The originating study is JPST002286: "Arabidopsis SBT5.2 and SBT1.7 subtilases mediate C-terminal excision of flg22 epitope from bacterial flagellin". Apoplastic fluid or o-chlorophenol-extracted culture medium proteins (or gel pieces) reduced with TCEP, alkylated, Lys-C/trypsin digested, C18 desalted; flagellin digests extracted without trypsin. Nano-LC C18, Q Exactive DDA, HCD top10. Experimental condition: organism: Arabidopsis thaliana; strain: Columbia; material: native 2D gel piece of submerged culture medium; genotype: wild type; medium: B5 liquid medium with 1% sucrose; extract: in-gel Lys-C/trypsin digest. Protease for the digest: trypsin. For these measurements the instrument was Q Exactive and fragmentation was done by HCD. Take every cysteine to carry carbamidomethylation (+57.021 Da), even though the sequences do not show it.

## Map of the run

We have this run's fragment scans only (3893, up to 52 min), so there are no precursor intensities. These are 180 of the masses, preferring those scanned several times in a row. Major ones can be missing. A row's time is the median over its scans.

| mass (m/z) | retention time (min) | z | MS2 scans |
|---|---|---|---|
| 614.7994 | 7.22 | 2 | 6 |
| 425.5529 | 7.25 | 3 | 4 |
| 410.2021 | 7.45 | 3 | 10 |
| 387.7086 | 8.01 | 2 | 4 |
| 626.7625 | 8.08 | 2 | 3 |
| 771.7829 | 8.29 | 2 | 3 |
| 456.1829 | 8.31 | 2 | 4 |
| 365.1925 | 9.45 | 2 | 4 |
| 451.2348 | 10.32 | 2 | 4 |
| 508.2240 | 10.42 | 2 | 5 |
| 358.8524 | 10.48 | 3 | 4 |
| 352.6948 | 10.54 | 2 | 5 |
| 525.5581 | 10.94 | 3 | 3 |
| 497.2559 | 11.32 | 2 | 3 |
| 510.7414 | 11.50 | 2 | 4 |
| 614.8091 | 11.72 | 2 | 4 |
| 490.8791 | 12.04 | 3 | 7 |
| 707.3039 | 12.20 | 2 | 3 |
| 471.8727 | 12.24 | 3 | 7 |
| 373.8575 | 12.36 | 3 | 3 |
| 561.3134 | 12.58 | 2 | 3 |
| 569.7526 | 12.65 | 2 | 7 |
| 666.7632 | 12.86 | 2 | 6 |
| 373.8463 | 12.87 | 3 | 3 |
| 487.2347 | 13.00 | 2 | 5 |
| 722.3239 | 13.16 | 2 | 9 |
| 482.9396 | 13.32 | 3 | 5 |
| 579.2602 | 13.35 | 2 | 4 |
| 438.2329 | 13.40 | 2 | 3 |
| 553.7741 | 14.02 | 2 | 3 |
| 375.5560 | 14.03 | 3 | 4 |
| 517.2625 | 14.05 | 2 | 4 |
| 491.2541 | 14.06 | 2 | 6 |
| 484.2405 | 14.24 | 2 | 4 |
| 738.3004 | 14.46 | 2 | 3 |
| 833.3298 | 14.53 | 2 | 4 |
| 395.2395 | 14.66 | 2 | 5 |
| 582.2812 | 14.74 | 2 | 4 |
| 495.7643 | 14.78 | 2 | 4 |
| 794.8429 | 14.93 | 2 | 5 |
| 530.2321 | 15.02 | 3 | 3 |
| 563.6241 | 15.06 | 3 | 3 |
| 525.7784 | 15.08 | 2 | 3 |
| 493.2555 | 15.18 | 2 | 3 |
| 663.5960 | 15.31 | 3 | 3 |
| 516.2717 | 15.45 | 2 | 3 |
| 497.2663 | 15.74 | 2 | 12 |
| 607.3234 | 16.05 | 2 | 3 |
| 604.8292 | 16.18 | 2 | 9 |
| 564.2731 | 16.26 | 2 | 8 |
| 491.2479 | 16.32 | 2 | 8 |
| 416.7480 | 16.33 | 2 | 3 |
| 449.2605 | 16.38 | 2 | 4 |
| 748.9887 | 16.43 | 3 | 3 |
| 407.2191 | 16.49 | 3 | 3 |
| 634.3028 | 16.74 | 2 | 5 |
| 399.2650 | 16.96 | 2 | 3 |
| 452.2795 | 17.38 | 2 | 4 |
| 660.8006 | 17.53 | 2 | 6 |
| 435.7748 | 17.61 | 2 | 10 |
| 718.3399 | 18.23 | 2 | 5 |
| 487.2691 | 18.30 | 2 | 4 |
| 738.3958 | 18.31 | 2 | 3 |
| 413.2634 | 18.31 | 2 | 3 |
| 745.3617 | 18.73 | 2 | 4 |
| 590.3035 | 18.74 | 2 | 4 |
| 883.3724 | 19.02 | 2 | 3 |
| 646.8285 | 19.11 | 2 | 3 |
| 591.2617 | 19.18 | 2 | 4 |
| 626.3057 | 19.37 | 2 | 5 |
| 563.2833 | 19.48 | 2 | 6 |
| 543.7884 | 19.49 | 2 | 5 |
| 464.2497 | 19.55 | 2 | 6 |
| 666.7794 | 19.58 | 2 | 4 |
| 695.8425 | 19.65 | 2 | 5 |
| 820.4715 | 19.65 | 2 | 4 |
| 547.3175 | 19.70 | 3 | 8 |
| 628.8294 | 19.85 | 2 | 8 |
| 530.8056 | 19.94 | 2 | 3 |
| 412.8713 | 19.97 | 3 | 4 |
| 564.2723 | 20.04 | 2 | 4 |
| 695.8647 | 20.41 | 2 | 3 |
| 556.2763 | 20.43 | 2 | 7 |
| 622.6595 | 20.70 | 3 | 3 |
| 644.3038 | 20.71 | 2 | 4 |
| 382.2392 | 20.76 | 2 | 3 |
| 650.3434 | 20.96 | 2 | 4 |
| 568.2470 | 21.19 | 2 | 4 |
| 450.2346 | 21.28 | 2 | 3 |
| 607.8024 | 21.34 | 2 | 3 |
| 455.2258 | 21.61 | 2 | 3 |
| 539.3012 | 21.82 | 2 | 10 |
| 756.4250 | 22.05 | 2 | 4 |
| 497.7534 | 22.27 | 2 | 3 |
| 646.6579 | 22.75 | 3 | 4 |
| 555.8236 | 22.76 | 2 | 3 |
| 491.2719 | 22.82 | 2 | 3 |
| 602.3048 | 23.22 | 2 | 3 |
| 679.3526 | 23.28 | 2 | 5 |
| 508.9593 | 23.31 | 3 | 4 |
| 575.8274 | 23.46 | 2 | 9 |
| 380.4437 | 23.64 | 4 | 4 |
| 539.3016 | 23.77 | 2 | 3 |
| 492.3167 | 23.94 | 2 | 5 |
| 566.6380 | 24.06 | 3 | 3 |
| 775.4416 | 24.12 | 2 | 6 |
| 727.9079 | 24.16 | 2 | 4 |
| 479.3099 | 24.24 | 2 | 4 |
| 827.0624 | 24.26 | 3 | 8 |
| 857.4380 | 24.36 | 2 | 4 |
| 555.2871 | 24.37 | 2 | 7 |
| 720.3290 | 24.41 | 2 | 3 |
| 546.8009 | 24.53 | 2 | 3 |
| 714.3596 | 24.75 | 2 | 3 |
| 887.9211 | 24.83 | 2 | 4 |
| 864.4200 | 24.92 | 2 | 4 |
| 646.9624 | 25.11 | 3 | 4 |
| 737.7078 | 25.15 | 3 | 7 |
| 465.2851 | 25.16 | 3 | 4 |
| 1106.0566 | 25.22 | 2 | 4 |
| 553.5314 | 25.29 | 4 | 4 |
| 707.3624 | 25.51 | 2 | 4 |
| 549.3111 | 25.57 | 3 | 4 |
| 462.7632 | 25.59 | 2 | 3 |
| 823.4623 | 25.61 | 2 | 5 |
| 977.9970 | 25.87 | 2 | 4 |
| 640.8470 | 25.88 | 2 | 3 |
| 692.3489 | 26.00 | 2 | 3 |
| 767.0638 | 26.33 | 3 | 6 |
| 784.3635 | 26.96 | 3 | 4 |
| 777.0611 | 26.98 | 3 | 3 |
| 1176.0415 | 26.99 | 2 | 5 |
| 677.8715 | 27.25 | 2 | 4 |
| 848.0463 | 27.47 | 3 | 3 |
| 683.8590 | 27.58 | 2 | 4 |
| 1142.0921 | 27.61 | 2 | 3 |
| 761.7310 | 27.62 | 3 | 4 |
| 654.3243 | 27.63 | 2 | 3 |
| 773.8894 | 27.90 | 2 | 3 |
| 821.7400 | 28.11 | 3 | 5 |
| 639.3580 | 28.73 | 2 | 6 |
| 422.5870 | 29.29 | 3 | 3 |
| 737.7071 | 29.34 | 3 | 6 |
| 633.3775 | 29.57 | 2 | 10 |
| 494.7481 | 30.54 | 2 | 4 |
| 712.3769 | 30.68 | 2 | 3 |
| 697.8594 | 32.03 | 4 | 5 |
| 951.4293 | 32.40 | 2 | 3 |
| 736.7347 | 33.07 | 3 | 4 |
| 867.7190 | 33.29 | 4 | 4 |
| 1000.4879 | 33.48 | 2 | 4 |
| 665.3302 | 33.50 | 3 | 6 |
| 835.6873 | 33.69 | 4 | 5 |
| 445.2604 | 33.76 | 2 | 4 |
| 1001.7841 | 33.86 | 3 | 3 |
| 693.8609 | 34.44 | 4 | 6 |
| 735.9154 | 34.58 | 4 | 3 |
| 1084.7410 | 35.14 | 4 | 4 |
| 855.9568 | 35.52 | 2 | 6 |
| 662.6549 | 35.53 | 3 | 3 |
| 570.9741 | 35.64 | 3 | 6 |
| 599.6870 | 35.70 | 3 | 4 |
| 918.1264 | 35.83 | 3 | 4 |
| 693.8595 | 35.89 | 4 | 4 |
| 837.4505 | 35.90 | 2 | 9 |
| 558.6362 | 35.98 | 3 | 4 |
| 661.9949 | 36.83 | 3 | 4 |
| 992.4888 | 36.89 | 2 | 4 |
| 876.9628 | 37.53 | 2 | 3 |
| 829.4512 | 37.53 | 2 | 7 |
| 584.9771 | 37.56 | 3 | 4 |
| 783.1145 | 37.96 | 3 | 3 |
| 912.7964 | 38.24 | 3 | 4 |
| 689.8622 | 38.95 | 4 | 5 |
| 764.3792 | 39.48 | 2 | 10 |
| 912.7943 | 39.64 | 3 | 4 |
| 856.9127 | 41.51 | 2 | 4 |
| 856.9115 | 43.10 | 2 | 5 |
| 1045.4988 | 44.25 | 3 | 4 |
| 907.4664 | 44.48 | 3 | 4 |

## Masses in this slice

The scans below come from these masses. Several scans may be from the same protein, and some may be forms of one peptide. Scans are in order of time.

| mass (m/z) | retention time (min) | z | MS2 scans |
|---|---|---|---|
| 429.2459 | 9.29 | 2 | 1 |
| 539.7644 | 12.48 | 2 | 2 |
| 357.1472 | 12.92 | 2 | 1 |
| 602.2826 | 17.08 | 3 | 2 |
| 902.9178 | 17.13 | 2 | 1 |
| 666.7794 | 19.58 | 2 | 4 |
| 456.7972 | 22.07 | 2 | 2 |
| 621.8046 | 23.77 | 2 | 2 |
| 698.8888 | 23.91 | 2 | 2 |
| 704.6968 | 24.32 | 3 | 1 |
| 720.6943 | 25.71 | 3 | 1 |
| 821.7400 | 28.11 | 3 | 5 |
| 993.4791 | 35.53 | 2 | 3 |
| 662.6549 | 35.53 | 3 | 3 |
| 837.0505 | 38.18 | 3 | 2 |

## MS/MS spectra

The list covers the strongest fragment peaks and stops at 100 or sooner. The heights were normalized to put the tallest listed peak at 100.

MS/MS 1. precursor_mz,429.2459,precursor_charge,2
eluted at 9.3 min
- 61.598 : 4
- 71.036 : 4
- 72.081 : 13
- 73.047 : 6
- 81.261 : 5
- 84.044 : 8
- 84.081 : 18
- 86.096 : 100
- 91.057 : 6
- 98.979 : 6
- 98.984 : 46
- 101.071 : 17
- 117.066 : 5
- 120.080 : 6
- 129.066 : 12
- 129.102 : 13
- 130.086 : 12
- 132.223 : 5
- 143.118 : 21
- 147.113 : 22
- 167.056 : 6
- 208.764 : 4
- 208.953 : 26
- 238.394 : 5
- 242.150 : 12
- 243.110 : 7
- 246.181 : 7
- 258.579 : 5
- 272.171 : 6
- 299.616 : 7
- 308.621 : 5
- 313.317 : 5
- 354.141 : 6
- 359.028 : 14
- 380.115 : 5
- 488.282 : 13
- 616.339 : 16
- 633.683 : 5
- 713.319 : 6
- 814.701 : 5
Assignment: AGLQNQVK (prob. 99%)
Source protein: Glucan endo-1,3-beta-glucosidase 6 (At5g58090, Q93Z08, Arabidopsis thaliana)
Interpreted peaks: 72.081 [imm V] | 84.044 [imm Q-NH3] | 84.081 [imm K-NH3] | 86.096 [imm L/I] | 101.071 [a(2)] | 129.066 [b(2)] | 129.102 [y(1)-H2O] | 130.086 [y(1)-NH3] | 147.113 [y(1)] | 242.150 [b(3)] | 243.110 [QN internal] | 246.181 [y(2)] | 488.282 [y(4)] | 616.339 [y(5)]

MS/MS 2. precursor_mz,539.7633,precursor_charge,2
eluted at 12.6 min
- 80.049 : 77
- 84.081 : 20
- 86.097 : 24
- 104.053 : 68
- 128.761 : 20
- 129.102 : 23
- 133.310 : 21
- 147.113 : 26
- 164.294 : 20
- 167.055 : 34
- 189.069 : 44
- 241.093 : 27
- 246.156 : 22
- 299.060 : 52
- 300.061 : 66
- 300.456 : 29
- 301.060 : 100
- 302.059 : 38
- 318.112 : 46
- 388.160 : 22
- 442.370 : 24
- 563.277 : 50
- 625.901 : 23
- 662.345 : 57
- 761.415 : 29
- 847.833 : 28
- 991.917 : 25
Assignment: MGEVVSTEAR (prob. 99%)
Source protein: Probable beta-D-xylosidase 5 (BXL5, Q9LJN4, Arabidopsis thaliana)
Interpreted peaks: 104.053 [imm M] | 189.069 [b(2)] | 246.156 [y(2)] | 318.112 [b(3)] | 563.277 [y(5)] | 662.345 [y(6)] | 761.415 [y(7)]

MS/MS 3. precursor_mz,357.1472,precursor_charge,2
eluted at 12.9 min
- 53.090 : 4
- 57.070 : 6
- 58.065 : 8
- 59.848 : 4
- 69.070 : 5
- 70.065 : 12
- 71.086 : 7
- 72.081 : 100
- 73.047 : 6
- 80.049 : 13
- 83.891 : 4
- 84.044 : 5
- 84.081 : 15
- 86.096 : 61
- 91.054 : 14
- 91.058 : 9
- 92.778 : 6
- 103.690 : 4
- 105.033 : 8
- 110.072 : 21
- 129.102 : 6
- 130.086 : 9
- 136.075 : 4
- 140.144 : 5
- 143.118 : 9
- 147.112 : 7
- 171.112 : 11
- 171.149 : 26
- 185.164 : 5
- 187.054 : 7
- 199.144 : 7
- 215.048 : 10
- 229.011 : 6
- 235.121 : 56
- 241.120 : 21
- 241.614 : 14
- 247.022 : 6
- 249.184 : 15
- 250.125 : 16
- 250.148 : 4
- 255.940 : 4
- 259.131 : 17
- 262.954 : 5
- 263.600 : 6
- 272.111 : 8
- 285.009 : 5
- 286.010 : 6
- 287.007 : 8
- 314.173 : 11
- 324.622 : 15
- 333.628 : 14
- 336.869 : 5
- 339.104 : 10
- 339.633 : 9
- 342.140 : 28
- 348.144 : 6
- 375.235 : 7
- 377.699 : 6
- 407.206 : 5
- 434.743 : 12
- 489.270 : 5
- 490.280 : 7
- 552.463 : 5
Assignment: unknown

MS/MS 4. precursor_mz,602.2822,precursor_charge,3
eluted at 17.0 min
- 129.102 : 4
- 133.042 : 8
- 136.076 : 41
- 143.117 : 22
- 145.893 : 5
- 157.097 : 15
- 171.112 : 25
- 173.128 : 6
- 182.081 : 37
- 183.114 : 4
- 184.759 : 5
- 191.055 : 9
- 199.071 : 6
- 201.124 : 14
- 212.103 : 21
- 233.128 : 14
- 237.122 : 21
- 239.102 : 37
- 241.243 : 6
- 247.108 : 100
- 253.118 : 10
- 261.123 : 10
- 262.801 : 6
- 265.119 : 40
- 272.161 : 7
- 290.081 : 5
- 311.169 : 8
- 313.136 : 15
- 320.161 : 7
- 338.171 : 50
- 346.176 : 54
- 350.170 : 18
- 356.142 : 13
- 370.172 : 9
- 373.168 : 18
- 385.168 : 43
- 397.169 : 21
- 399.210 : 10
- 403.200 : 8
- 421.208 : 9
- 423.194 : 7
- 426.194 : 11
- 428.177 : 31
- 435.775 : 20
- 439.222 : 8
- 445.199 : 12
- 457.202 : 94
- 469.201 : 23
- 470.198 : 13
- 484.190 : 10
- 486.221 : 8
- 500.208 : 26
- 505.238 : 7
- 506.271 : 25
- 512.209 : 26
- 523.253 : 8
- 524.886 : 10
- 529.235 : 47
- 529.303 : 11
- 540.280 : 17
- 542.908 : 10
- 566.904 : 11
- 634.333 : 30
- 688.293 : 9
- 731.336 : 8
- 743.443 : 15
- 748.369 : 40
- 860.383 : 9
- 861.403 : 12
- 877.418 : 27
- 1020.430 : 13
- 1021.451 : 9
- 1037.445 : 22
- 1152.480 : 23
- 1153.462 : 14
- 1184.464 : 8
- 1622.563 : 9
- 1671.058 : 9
Assignment: VATGPNLDCENQRPYA (prob. 99%)
Source protein: Chitinase family protein (At1g02360, A0A1P8AWZ7, Arabidopsis thaliana)
Interpreted peaks: 133.042 [imm C(cam)] | 136.076 [imm Y] | 143.117 [a(2)] | 171.112 [b(2)] | 253.118 [y(2)] | 272.161 [b(3)] | 311.169 [b(4)-H2O] | 350.170 [y(3)] | 370.172 [TGPN internal] | 399.210 [NQR internal] | 506.271 [y(4)] | 523.253 [b(6)-NH3] | 540.280 [b(6)] | 634.333 [y(5)] | 731.336 [y(6)-NH3] | 748.369 [y(6)] | 860.383 [y(7)-NH3] | 877.418 [y(7)] | 1020.430 [y(8)-NH3] | 1037.445 [y(8)] | 1152.480 [y(9)]

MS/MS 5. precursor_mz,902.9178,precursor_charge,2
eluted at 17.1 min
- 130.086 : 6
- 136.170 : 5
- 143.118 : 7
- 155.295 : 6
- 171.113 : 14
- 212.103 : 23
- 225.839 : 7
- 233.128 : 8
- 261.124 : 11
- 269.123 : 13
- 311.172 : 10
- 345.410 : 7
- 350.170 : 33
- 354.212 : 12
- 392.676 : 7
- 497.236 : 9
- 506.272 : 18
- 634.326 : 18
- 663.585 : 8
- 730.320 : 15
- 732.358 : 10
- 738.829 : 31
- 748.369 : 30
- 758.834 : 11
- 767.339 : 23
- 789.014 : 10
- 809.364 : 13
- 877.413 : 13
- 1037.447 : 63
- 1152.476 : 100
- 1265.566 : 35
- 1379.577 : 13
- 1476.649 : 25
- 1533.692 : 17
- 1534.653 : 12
Same neutral mass as scan 4, in a different charge state and at about the same time. The peaks in common include that scan's b(2), y(3), y(4), y(5), y(6), y(7), y(8) and y(9).
Assignment: VATGPNLDCENQRPYA (prob. 99%)
Source protein: Chitinase family protein (At1g02360, A0A1P8AWZ7, Arabidopsis thaliana)
Interpreted peaks: 143.118 [a(2)] | 171.113 [b(2)] | 212.103 [PN internal] | 233.128 [PY-CO internal] | 261.124 [PY internal] | 269.123 [GPN internal] | 311.172 [b(4)-H2O] | 350.170 [y(3)] | 506.272 [y(4)] | 634.326 [y(5)] | 730.320 [y(12)-NH3^2] | 738.829 [y(12)^2] | 748.369 [y(6)] | 758.834 [y(13)-NH3^2] | 767.339 [y(13)^2] | 809.364 [y(14)-NH3^2] | 877.413 [y(7)] | 1037.447 [y(8)] | 1152.476 [y(9)] | 1265.566 [y(10)] | 1379.577 [y(11)] | 1476.649 [y(12)] | 1533.692 [y(13)]

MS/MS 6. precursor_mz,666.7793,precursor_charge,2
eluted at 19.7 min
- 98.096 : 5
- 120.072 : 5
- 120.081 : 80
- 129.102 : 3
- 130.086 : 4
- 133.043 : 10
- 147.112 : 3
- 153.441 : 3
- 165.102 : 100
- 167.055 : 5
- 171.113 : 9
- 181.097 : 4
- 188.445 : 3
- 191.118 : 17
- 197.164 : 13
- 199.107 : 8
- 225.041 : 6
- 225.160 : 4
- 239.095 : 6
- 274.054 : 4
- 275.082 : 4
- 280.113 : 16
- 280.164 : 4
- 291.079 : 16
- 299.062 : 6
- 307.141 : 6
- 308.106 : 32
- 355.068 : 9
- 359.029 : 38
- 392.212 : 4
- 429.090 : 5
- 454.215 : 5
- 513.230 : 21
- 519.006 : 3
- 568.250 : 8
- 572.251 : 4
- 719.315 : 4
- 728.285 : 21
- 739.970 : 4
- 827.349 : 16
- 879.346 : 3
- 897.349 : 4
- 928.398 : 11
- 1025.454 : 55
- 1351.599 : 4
Assignment: FCPTVCNFCK (prob. 99%)
Source protein: Kunitz trypsin inhibitor 5 (KTI5, Q9LMU2, Arabidopsis thaliana)
Interpreted peaks: 120.081 [imm F] | 129.102 [y(1)-H2O] | 130.086 [y(1)-NH3] | 133.043 [imm C(cam)] | 147.112 [y(1)] | 171.113 [PT-CO internal] | 181.097 [PT-H2O internal] | 199.107 [PT internal] | 275.082 [CN internal] | 280.113 [a(2)] | 307.141 [y(2)] | 308.106 [b(2)] | 454.215 [y(3)] | 513.230 [y(8)^2] | 568.250 [y(4)] | 572.251 [PTVCN internal] | 719.315 [PTVCNF internal] | 728.285 [y(5)] | 827.349 [y(6)] | 879.346 [b(7)] | 928.398 [y(7)] | 1025.454 [y(8)]

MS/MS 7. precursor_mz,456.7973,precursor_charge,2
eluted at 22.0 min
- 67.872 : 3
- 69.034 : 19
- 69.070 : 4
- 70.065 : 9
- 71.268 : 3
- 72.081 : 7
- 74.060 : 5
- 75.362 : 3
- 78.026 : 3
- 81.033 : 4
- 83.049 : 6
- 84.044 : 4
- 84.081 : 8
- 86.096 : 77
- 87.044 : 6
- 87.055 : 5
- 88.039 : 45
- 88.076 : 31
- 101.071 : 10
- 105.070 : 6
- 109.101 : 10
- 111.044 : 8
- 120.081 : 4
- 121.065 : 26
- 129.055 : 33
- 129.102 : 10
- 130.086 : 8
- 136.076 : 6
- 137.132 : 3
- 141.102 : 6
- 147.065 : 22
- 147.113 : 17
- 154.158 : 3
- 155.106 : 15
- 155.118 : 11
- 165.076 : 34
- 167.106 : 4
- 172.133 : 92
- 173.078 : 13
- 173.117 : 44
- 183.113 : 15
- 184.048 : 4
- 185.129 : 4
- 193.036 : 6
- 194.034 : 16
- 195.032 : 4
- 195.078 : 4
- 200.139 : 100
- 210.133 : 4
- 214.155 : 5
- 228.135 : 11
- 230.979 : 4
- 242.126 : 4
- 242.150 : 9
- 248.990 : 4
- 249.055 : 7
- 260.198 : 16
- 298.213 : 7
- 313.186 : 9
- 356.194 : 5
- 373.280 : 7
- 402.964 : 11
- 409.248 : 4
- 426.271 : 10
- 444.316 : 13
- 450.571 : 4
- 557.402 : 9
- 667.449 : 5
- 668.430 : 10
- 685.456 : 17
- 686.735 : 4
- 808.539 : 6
Assignment: NIQIAIIK (prob. 99%)
Source protein: Glucan endo-1,3-beta-glucosidase 6 (At5g58090, Q93Z08, Arabidopsis thaliana)
Interpreted peaks: 84.044 [imm Q-NH3] | 84.081 [imm K-NH3] | 86.096 [imm L/I] | 87.055 [a(1)] | 101.071 [imm Q] | 129.102 [y(1)-H2O] | 130.086 [y(1)-NH3] | 147.113 [y(1)] | 200.139 [a(2)] | 228.135 [b(2)] | 260.198 [y(2)] | 298.213 [IAI internal] | 313.186 [QIA internal] | 356.194 [b(3)] | 373.280 [y(3)] | 426.271 [IQIA internal] | 444.316 [y(4)] | 557.402 [y(5)] | 668.430 [y(6)-NH3] | 685.456 [y(6)]

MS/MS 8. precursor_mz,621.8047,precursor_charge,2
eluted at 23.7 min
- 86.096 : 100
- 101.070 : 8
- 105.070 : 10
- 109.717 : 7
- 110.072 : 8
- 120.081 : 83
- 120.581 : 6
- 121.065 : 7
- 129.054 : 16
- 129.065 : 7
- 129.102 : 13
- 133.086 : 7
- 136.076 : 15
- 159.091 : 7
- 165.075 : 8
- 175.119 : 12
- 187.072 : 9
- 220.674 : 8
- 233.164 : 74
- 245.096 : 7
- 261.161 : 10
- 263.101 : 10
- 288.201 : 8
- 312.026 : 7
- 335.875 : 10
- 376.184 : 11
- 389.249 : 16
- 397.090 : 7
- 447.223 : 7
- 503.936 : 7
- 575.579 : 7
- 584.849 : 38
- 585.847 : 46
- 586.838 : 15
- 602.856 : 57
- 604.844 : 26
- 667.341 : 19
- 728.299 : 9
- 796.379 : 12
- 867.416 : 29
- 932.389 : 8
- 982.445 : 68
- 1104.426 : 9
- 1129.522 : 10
Assignment: LFDAEYDTLR (prob. 99%)
Source protein: Glucan endo-1,3-beta-glucosidase 6 (At5g58090, Q93Z08, Arabidopsis thaliana)
Interpreted peaks: 86.096 [imm L/I] | 120.081 [imm F] | 136.076 [imm Y] | 175.119 [y(1)] | 187.072 [DA internal] | 233.164 [a(2)] | 261.161 [b(2)] | 263.101 [FD internal] | 288.201 [y(2)] | 376.184 [b(3)] | 389.249 [y(3)] | 447.223 [b(4)] | 667.341 [y(5)] | 796.379 [y(6)] | 867.416 [y(7)] | 982.445 [y(8)] | 1129.522 [y(9)]

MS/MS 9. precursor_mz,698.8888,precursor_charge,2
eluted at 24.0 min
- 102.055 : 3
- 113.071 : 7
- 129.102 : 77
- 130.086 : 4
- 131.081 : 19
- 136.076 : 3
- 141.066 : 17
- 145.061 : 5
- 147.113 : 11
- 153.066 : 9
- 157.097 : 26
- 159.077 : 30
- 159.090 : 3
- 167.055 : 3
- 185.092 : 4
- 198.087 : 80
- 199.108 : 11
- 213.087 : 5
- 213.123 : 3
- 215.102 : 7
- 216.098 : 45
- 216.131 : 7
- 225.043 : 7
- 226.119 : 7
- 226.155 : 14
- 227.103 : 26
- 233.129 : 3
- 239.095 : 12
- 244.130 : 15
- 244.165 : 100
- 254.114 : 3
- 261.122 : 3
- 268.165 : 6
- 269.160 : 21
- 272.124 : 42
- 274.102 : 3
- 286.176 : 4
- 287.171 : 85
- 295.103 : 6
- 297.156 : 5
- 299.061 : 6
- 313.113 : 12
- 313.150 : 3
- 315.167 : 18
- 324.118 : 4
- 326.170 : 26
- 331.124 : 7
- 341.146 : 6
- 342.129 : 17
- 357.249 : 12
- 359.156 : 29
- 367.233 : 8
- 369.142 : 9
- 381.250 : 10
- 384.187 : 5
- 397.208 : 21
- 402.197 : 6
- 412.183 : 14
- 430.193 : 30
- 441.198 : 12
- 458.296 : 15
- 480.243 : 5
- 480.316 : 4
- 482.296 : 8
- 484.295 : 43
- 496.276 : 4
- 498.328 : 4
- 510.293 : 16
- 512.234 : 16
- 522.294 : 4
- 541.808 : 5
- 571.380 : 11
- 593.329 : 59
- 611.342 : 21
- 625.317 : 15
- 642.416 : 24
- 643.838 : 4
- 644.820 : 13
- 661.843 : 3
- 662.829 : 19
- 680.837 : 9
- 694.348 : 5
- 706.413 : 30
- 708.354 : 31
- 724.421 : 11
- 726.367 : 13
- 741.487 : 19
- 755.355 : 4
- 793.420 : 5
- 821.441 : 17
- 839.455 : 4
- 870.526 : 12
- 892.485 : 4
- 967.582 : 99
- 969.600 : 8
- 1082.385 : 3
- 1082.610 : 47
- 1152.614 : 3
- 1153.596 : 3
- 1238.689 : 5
Assignment: ASGVDPEVALTIPK (prob. 99%)
Source protein: At3g53980 (F5K20_280, Q9M329, Arabidopsis thaliana)
Interpreted peaks: 102.055 [imm E] | 129.102 [y(1)-H2O] | 130.086 [y(1)-NH3] | 131.081 [a(2)] | 141.066 [b(2)-H2O] | 145.061 [SG internal] | 147.113 [y(1)] | 157.097 [GV internal] | 159.077 [b(2)] | 185.092 [DP-CO internal] | 198.087 [b(3)-H2O] | 199.108 [PE-CO internal] | 213.087 [DP internal] | 215.102 [VD internal] | 216.098 [b(3)] | 226.119 [SGV-H2O internal] | 226.155 [y(2)-H2O] | 227.103 [PE internal] | 244.130 [SGV internal] | 244.165 [y(2)] | 268.165 [ALT-H2O internal] | 272.124 [GVD internal] | 286.176 [ALT internal] | 287.171 [a(4)] | 297.156 [b(4)-H2O] | 315.167 [b(4)] | 324.118 [DPE-H2O internal] | 326.170 [PEV internal] | 342.129 [DPE internal] | 357.249 [y(3)] | 359.156 [SGVD internal] | 397.208 [PEVA internal] | 402.197 [a(5)] | 412.183 [b(5)-H2O] | 430.193 [b(5)] | 441.198 [VDPE internal] | 458.296 [y(4)] | 484.295 [y(9)^2] | 510.293 [PEVAL internal] | 541.808 [y(10)^2] | 571.380 [y(5)] | 611.342 [y(12)-NH3^2] | 642.416 [y(6)] | 741.487 [y(7)] | 755.355 [b(8)] | 870.526 [y(8)] | 967.582 [y(9)] | 1082.610 [y(10)] | 1238.689 [y(12)]

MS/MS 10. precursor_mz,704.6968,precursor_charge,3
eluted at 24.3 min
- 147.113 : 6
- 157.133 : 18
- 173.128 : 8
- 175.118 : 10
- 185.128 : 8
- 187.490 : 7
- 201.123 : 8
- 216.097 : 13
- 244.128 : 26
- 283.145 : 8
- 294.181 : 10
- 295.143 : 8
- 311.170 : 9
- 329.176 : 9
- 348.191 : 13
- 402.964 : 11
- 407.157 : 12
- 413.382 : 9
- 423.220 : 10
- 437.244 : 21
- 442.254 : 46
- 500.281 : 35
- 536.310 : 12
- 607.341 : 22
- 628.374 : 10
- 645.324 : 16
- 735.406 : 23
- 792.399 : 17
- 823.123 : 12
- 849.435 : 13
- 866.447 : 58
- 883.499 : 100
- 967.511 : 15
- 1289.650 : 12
Assignment: LSQSLFFYQDPGTKPVER (prob. 90%)
Source protein: a variant or close relative of DUF7705 domain-containing protein (At2g47010, A0A654F3W9, Arabidopsis thaliana)
Interpreted peaks: 173.128 [a(2)] | 175.118 [y(1)] | 201.123 [b(2)] | 216.097 [SQ internal] | 295.143 [FF internal] | 311.170 [b(3)-H2O] | 329.176 [b(3)] | 348.191 [SLF internal] | 407.157 [YQD internal] | 442.254 [y(8)^2] | 500.281 [y(4)] | 628.374 [y(5)] | 645.324 [y(11)^2] | 792.399 [y(13)^2] | 883.499 [y(8)] | 1289.650 [y(11)]

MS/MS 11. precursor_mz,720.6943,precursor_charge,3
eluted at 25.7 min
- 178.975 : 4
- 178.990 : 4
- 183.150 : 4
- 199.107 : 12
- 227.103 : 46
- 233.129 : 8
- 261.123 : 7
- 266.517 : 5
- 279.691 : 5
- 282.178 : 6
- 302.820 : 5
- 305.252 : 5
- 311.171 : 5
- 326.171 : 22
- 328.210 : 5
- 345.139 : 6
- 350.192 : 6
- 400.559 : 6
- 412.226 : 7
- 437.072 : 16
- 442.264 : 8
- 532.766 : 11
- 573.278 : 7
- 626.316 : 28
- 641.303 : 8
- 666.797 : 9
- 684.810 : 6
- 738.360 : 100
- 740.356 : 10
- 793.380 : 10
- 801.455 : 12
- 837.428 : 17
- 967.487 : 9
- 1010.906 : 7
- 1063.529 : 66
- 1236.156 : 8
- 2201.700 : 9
Assignment: TSPALTQDPSVPEVPYMTAR (prob. 60%); or something unlisted (prob. 40%)
Source protein: Receptor-like protein kinase FERONIA (FER, Q9SCZ4, Arabidopsis thaliana), if the peptide is right
Interpreted peaks: 326.171 [VPE internal] | 345.139 [TQD internal] | 573.278 [y(10)-NH3^2] | 626.316 [PALTQD internal] | 641.303 [y(5)] | 738.360 [y(6)] | 837.428 [y(7)] | 1063.529 [y(9)]

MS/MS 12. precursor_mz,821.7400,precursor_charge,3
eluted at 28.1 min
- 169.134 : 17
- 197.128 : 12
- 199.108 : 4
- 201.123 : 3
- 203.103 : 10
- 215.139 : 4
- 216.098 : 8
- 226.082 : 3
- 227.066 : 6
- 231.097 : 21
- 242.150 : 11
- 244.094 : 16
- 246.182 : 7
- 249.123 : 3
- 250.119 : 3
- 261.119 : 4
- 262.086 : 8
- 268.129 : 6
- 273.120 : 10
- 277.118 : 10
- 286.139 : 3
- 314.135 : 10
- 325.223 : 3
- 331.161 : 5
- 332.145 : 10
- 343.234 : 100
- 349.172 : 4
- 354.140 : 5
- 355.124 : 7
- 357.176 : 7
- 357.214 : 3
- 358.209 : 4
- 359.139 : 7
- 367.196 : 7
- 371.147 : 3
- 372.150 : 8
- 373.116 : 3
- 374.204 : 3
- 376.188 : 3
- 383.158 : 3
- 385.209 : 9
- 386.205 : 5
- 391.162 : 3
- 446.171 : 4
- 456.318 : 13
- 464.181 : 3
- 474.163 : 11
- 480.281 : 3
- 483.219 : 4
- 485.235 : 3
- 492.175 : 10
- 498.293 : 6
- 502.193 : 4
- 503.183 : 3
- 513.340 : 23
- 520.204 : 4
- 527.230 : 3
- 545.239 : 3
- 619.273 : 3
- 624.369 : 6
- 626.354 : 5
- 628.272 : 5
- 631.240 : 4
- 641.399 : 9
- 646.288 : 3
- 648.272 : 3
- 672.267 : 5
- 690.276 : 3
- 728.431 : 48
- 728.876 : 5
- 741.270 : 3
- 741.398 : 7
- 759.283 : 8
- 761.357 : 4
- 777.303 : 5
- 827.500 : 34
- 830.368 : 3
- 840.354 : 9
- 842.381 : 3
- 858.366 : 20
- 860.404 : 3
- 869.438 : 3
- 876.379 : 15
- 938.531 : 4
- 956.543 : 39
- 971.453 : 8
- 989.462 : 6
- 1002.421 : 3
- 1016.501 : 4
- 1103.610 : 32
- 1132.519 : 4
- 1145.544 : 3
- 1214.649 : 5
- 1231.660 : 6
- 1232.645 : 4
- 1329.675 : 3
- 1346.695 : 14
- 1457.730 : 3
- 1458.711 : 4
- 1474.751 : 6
Assignment: TETCPTSVIQDQFEVSQGLPVK (prob. 99%)
Source protein: Kunitz trypsin inhibitor 5 (KTI5, Q9LMU2, Arabidopsis thaliana)
Interpreted peaks: 169.134 [PV-CO internal] | 197.128 [PV internal] | 199.108 [PT internal] | 203.103 [a(2)] | 216.098 [SQ internal] | 231.097 [b(2)] | 242.150 [IQ internal] | 244.094 [QD internal] | 246.182 [y(2)] | 249.123 [FE-CO internal] | 262.086 [TC internal] | 268.129 [PTS-H2O internal] | 273.120 [SQG internal] | 277.118 [FE internal] | 286.139 [PTS internal] | 314.135 [b(3)-H2O] | 325.223 [y(3)-H2O] | 332.145 [b(3)] | 343.234 [y(3)] | 357.176 [IQD internal] | 359.139 [TCP internal] | 372.150 [QDQ internal] | 376.188 [FEV internal] | 385.209 [PTSV internal] | 386.205 [SQGL internal] | 391.162 [DQF internal] | 446.171 [CPTS internal] | 456.318 [y(4)] | 464.181 [a(4)] | 474.163 [b(4)-H2O] | 485.235 [IQDQ internal] | 492.175 [b(4)] | 498.293 [PTSVI internal] | 513.340 [y(5)] | 520.204 [DQFE internal] | 624.369 [y(6)-NH3] | 626.354 [PTSVIQ internal] | 641.399 [y(6)] | 672.267 [b(6)-H2O] | 690.276 [b(6)] | 728.431 [y(7)] | 728.876 [y(13)-H2O^2] | 777.303 [b(7)] | 827.500 [y(8)] | 858.366 [b(8)-H2O] | 876.379 [b(8)] | 938.531 [y(9)-H2O] | 956.543 [y(9)] | 971.453 [b(9)-H2O] | 989.462 [b(9)] | 1103.610 [y(10)] | 1214.649 [y(11)-NH3] | 1231.660 [y(11)] | 1329.675 [y(12)-NH3] | 1346.695 [y(12)] | 1457.730 [y(13)-NH3] | 1474.751 [y(13)]

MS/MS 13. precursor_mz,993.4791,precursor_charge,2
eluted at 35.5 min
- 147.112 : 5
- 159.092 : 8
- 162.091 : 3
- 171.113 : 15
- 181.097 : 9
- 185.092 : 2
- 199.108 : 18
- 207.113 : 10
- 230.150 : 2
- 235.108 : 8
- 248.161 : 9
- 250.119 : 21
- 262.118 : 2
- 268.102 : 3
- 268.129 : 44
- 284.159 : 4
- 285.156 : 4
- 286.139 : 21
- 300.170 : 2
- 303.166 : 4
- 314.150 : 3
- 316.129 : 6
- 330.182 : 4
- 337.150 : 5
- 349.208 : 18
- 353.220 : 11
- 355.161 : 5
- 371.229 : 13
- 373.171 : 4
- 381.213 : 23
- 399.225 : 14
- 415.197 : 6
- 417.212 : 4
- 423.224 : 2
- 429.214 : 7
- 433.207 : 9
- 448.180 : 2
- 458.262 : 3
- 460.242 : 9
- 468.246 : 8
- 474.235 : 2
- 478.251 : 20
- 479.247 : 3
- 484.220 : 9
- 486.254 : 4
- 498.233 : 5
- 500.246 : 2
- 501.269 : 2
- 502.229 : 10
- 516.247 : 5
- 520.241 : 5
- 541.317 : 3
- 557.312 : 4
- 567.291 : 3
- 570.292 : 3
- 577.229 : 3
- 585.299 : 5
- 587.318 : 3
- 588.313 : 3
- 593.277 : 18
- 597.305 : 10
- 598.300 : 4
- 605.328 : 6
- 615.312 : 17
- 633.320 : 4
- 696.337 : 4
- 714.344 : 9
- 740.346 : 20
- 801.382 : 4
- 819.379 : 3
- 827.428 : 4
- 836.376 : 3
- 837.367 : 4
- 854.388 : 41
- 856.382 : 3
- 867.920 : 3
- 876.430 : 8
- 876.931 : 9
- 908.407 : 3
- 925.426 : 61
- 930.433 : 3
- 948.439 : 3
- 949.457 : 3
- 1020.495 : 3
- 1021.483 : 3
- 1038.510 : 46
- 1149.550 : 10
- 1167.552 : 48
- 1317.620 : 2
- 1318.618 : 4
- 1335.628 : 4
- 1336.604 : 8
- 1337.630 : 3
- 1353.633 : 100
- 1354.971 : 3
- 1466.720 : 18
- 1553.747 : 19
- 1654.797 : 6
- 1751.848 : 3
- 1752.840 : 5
Assignment: FSPTSIWELANFDETTK (prob. 99%)
Source protein: Kunitz trypsin inhibitor 5 (KTI5, Q9LMU2, Arabidopsis thaliana)
Interpreted peaks: 147.112 [y(1)] | 159.092 [imm W] | 171.113 [PT-CO internal] | 181.097 [PT-H2O internal] | 185.092 [SP internal] | 199.108 [PT internal] | 207.113 [a(2)] | 230.150 [y(2)-H2O] | 235.108 [b(2)] | 248.161 [y(2)] | 262.118 [NF internal] | 268.129 [SPT-H2O internal] | 286.139 [SPT internal] | 300.170 [IW internal] | 314.150 [b(3)-H2O] | 316.129 [WE internal] | 349.208 [y(3)] | 373.171 [SPTS internal] | 399.225 [PTSI internal] | 415.197 [b(4)-H2O] | 429.214 [IWE internal] | 433.207 [b(4)] | 448.180 [ANFD internal] | 460.242 [y(4)-H2O] | 478.251 [y(4)] | 502.229 [b(5)-H2O] | 516.247 [SIWE internal] | 520.241 [b(5)] | 585.299 [PTSIW internal] | 593.277 [y(5)] | 605.328 [a(6)] | 615.312 [b(6)-H2O] | 633.320 [b(6)] | 714.344 [PTSIWE internal] | 740.346 [y(6)] | 836.376 [y(7)-H2O] | 837.367 [y(7)-NH3] | 854.388 [y(7)] | 867.920 [y(15)-NH3^2] | 876.430 [y(15)^2] | 876.931 [y(15)^2 iso1] | 908.407 [y(8)-NH3] | 925.426 [y(8)] | 930.433 [b(8)-H2O] | 948.439 [b(8)] | 1020.495 [y(9)-H2O] | 1021.483 [y(9)-NH3] | 1038.510 [y(9)] | 1149.550 [y(10)-H2O] | 1167.552 [y(10)] | 1335.628 [y(11)-H2O] | 1336.604 [y(11)-NH3] | 1353.633 [y(11)] | 1466.720 [y(12)] | 1553.747 [y(13)] | 1654.797 [y(14)] | 1751.848 [y(15)] | 1752.840 [y(15) iso1]

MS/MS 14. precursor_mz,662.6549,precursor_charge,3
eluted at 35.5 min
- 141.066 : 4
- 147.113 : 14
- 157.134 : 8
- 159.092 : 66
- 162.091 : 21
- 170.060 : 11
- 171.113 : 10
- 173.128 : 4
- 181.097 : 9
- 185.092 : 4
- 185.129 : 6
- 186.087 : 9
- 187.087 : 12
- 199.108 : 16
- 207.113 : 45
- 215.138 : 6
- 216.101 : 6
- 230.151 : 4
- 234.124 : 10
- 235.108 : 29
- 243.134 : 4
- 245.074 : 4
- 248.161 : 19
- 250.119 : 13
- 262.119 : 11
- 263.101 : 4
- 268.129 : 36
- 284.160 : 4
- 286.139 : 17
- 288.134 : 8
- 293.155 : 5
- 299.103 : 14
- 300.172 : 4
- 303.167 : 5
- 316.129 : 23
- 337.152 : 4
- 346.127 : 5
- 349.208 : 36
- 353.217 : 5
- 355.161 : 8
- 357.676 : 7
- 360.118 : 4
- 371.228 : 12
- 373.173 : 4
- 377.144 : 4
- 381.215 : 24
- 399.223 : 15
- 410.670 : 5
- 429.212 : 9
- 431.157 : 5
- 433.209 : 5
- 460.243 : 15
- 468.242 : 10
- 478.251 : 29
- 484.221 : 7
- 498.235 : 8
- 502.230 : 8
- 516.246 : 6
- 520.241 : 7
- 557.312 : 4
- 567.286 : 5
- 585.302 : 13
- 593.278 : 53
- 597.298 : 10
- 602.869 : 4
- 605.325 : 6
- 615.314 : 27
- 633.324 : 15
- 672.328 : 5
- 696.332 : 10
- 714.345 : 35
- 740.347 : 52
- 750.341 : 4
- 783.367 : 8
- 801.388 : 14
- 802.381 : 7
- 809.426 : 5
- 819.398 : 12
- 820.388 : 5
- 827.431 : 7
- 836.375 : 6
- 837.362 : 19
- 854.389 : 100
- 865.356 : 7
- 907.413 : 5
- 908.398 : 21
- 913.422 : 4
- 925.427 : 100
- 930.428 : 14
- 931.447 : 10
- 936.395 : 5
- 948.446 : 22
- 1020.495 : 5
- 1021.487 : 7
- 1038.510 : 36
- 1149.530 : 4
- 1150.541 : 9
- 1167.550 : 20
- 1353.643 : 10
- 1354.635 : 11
The same neutral mass as scan 13, at another charge and at about the same time. Shared peaks include that scan's y(4), y(5), y(6), y(7), y(8), y(9), y(10) and y(11).
Assignment: FSPTSIWELANFDETTK (prob. 99%)
Source protein: Kunitz trypsin inhibitor 5 (KTI5, Q9LMU2, Arabidopsis thaliana)
Interpreted peaks: 147.113 [y(1)] | 157.134 [LA-CO internal] | 159.092 [imm W] | 171.113 [PT-CO internal] | 181.097 [PT-H2O internal] | 185.092 [SP internal] | 185.129 [LA internal] | 186.087 [AN internal] | 199.108 [PT internal] | 207.113 [a(2)] | 215.138 [EL-CO internal] | 230.151 [y(2)-H2O] | 234.124 [NF-CO internal] | 235.108 [b(2)] | 243.134 [EL internal] | 248.161 [y(2)] | 262.119 [NF internal] | 263.101 [FD internal] | 268.129 [SPT-H2O internal] | 286.139 [SPT internal] | 288.134 [y(5)-H2O^2] | 300.172 [IW internal] | 316.129 [WE internal] | 346.127 [DET internal] | 349.208 [y(3)] | 373.173 [SPTS internal] | 377.144 [NFD internal] | 399.223 [PTSI internal] | 429.212 [IWE internal] | 433.209 [b(4)] | 460.243 [y(4)-H2O] | 478.251 [y(4)] | 502.230 [b(5)-H2O] | 516.246 [SIWE internal] | 520.241 [b(5)] | 585.302 [PTSIW internal] | 593.278 [y(5)] | 605.325 [a(6)] | 615.314 [b(6)-H2O] | 633.324 [b(6)] | 714.345 [PTSIWE internal] | 740.347 [y(6)] | 801.388 [b(7)-H2O] | 819.398 [b(7)] | 836.375 [y(7)-H2O] | 837.362 [y(7)-NH3] | 854.389 [y(7)] | 907.413 [y(8)-H2O] | 908.398 [y(8)-NH3] | 925.427 [y(8)] | 930.428 [b(8)-H2O] | 948.446 [b(8)] | 1020.495 [y(9)-H2O] | 1021.487 [y(9)-NH3] | 1038.510 [y(9)] | 1167.550 [y(10)] | 1353.643 [y(11)] | 1354.635 [y(11) iso1]

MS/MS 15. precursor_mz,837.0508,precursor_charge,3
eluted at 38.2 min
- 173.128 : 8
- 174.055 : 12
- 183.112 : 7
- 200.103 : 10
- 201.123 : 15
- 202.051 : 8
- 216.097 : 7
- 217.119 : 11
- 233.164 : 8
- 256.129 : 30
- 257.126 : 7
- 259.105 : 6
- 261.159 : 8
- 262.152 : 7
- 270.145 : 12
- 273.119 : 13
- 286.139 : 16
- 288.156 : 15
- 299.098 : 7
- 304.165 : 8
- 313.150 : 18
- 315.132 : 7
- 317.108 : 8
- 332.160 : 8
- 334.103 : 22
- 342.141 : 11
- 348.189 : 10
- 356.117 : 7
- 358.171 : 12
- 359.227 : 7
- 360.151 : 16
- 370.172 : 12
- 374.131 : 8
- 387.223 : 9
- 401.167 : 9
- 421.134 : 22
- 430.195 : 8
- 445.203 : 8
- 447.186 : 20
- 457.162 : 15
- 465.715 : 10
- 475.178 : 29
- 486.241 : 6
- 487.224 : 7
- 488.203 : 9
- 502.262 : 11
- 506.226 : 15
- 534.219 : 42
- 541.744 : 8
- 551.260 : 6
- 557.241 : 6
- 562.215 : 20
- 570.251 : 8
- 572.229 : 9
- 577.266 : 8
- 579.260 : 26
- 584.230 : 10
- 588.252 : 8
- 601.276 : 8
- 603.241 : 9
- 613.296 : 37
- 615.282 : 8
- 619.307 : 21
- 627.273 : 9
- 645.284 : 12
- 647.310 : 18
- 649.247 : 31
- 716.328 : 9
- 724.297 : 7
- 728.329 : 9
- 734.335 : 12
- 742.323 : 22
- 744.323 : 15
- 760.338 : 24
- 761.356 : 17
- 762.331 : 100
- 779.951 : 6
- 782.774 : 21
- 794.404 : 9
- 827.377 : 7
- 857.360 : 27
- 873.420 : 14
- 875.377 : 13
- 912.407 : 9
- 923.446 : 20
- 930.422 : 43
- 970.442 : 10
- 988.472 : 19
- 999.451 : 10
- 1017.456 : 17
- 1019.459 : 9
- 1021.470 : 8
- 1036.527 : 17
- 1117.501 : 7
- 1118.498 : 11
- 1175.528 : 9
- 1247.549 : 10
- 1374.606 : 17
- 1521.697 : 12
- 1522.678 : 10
Assignment: not identified

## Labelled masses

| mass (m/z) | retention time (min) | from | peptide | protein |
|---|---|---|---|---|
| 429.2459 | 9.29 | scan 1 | AGLQNQVK | At5g58090 |
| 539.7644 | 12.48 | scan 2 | MGEVVSTEAR | BXL5 |
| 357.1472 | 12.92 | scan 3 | unassigned | - |
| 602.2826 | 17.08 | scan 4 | VATGPNLDCENQRPYA | Chitinase family protein (A0A1P8AWZ7) |
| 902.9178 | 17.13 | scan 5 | VATGPNLDCENQRPYA | Chitinase family protein (A0A1P8AWZ7) |
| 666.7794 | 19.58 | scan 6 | FCPTVCNFCK | KTI5 |
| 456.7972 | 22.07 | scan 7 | NIQIAIIK | At5g58090 |
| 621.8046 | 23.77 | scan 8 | LFDAEYDTLR | At5g58090 |
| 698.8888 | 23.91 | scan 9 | ASGVDPEVALTIPK | At3g53980 (Q9M329) |
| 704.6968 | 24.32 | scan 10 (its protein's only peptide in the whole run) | LSQSLFFYQDPGTKPVER | a variant or close relative of DUF7705 domain-containing protein (A0A654F3W9) (rests on one peptide) |
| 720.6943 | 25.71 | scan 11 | TSPALTQDPSVPEVPYMTAR (uncertain) | FER, if the peptide is right |
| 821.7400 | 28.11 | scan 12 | TETCPTSVIQDQFEVSQGLPVK | KTI5 |
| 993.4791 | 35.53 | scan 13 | FSPTSIWELANFDETTK | KTI5 |
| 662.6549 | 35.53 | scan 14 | FSPTSIWELANFDETTK | KTI5 |
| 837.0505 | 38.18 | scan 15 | unassigned | - |

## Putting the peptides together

- Scans 1, 7 and 8: 3 peptides of Glucan endo-1,3-beta-glucosidase 6 (At5g58090, Q93Z08, Arabidopsis thaliana). These scans cover residues 53-62 and 137-152 of its 477 residues.
- Scans 6, 12, 13 and 14: 3 peptides of Kunitz trypsin inhibitor 5 (KTI5, Q9LMU2, Arabidopsis thaliana). These scans cover residues 63-84, 104-120 and 155-164 of its 196 residues.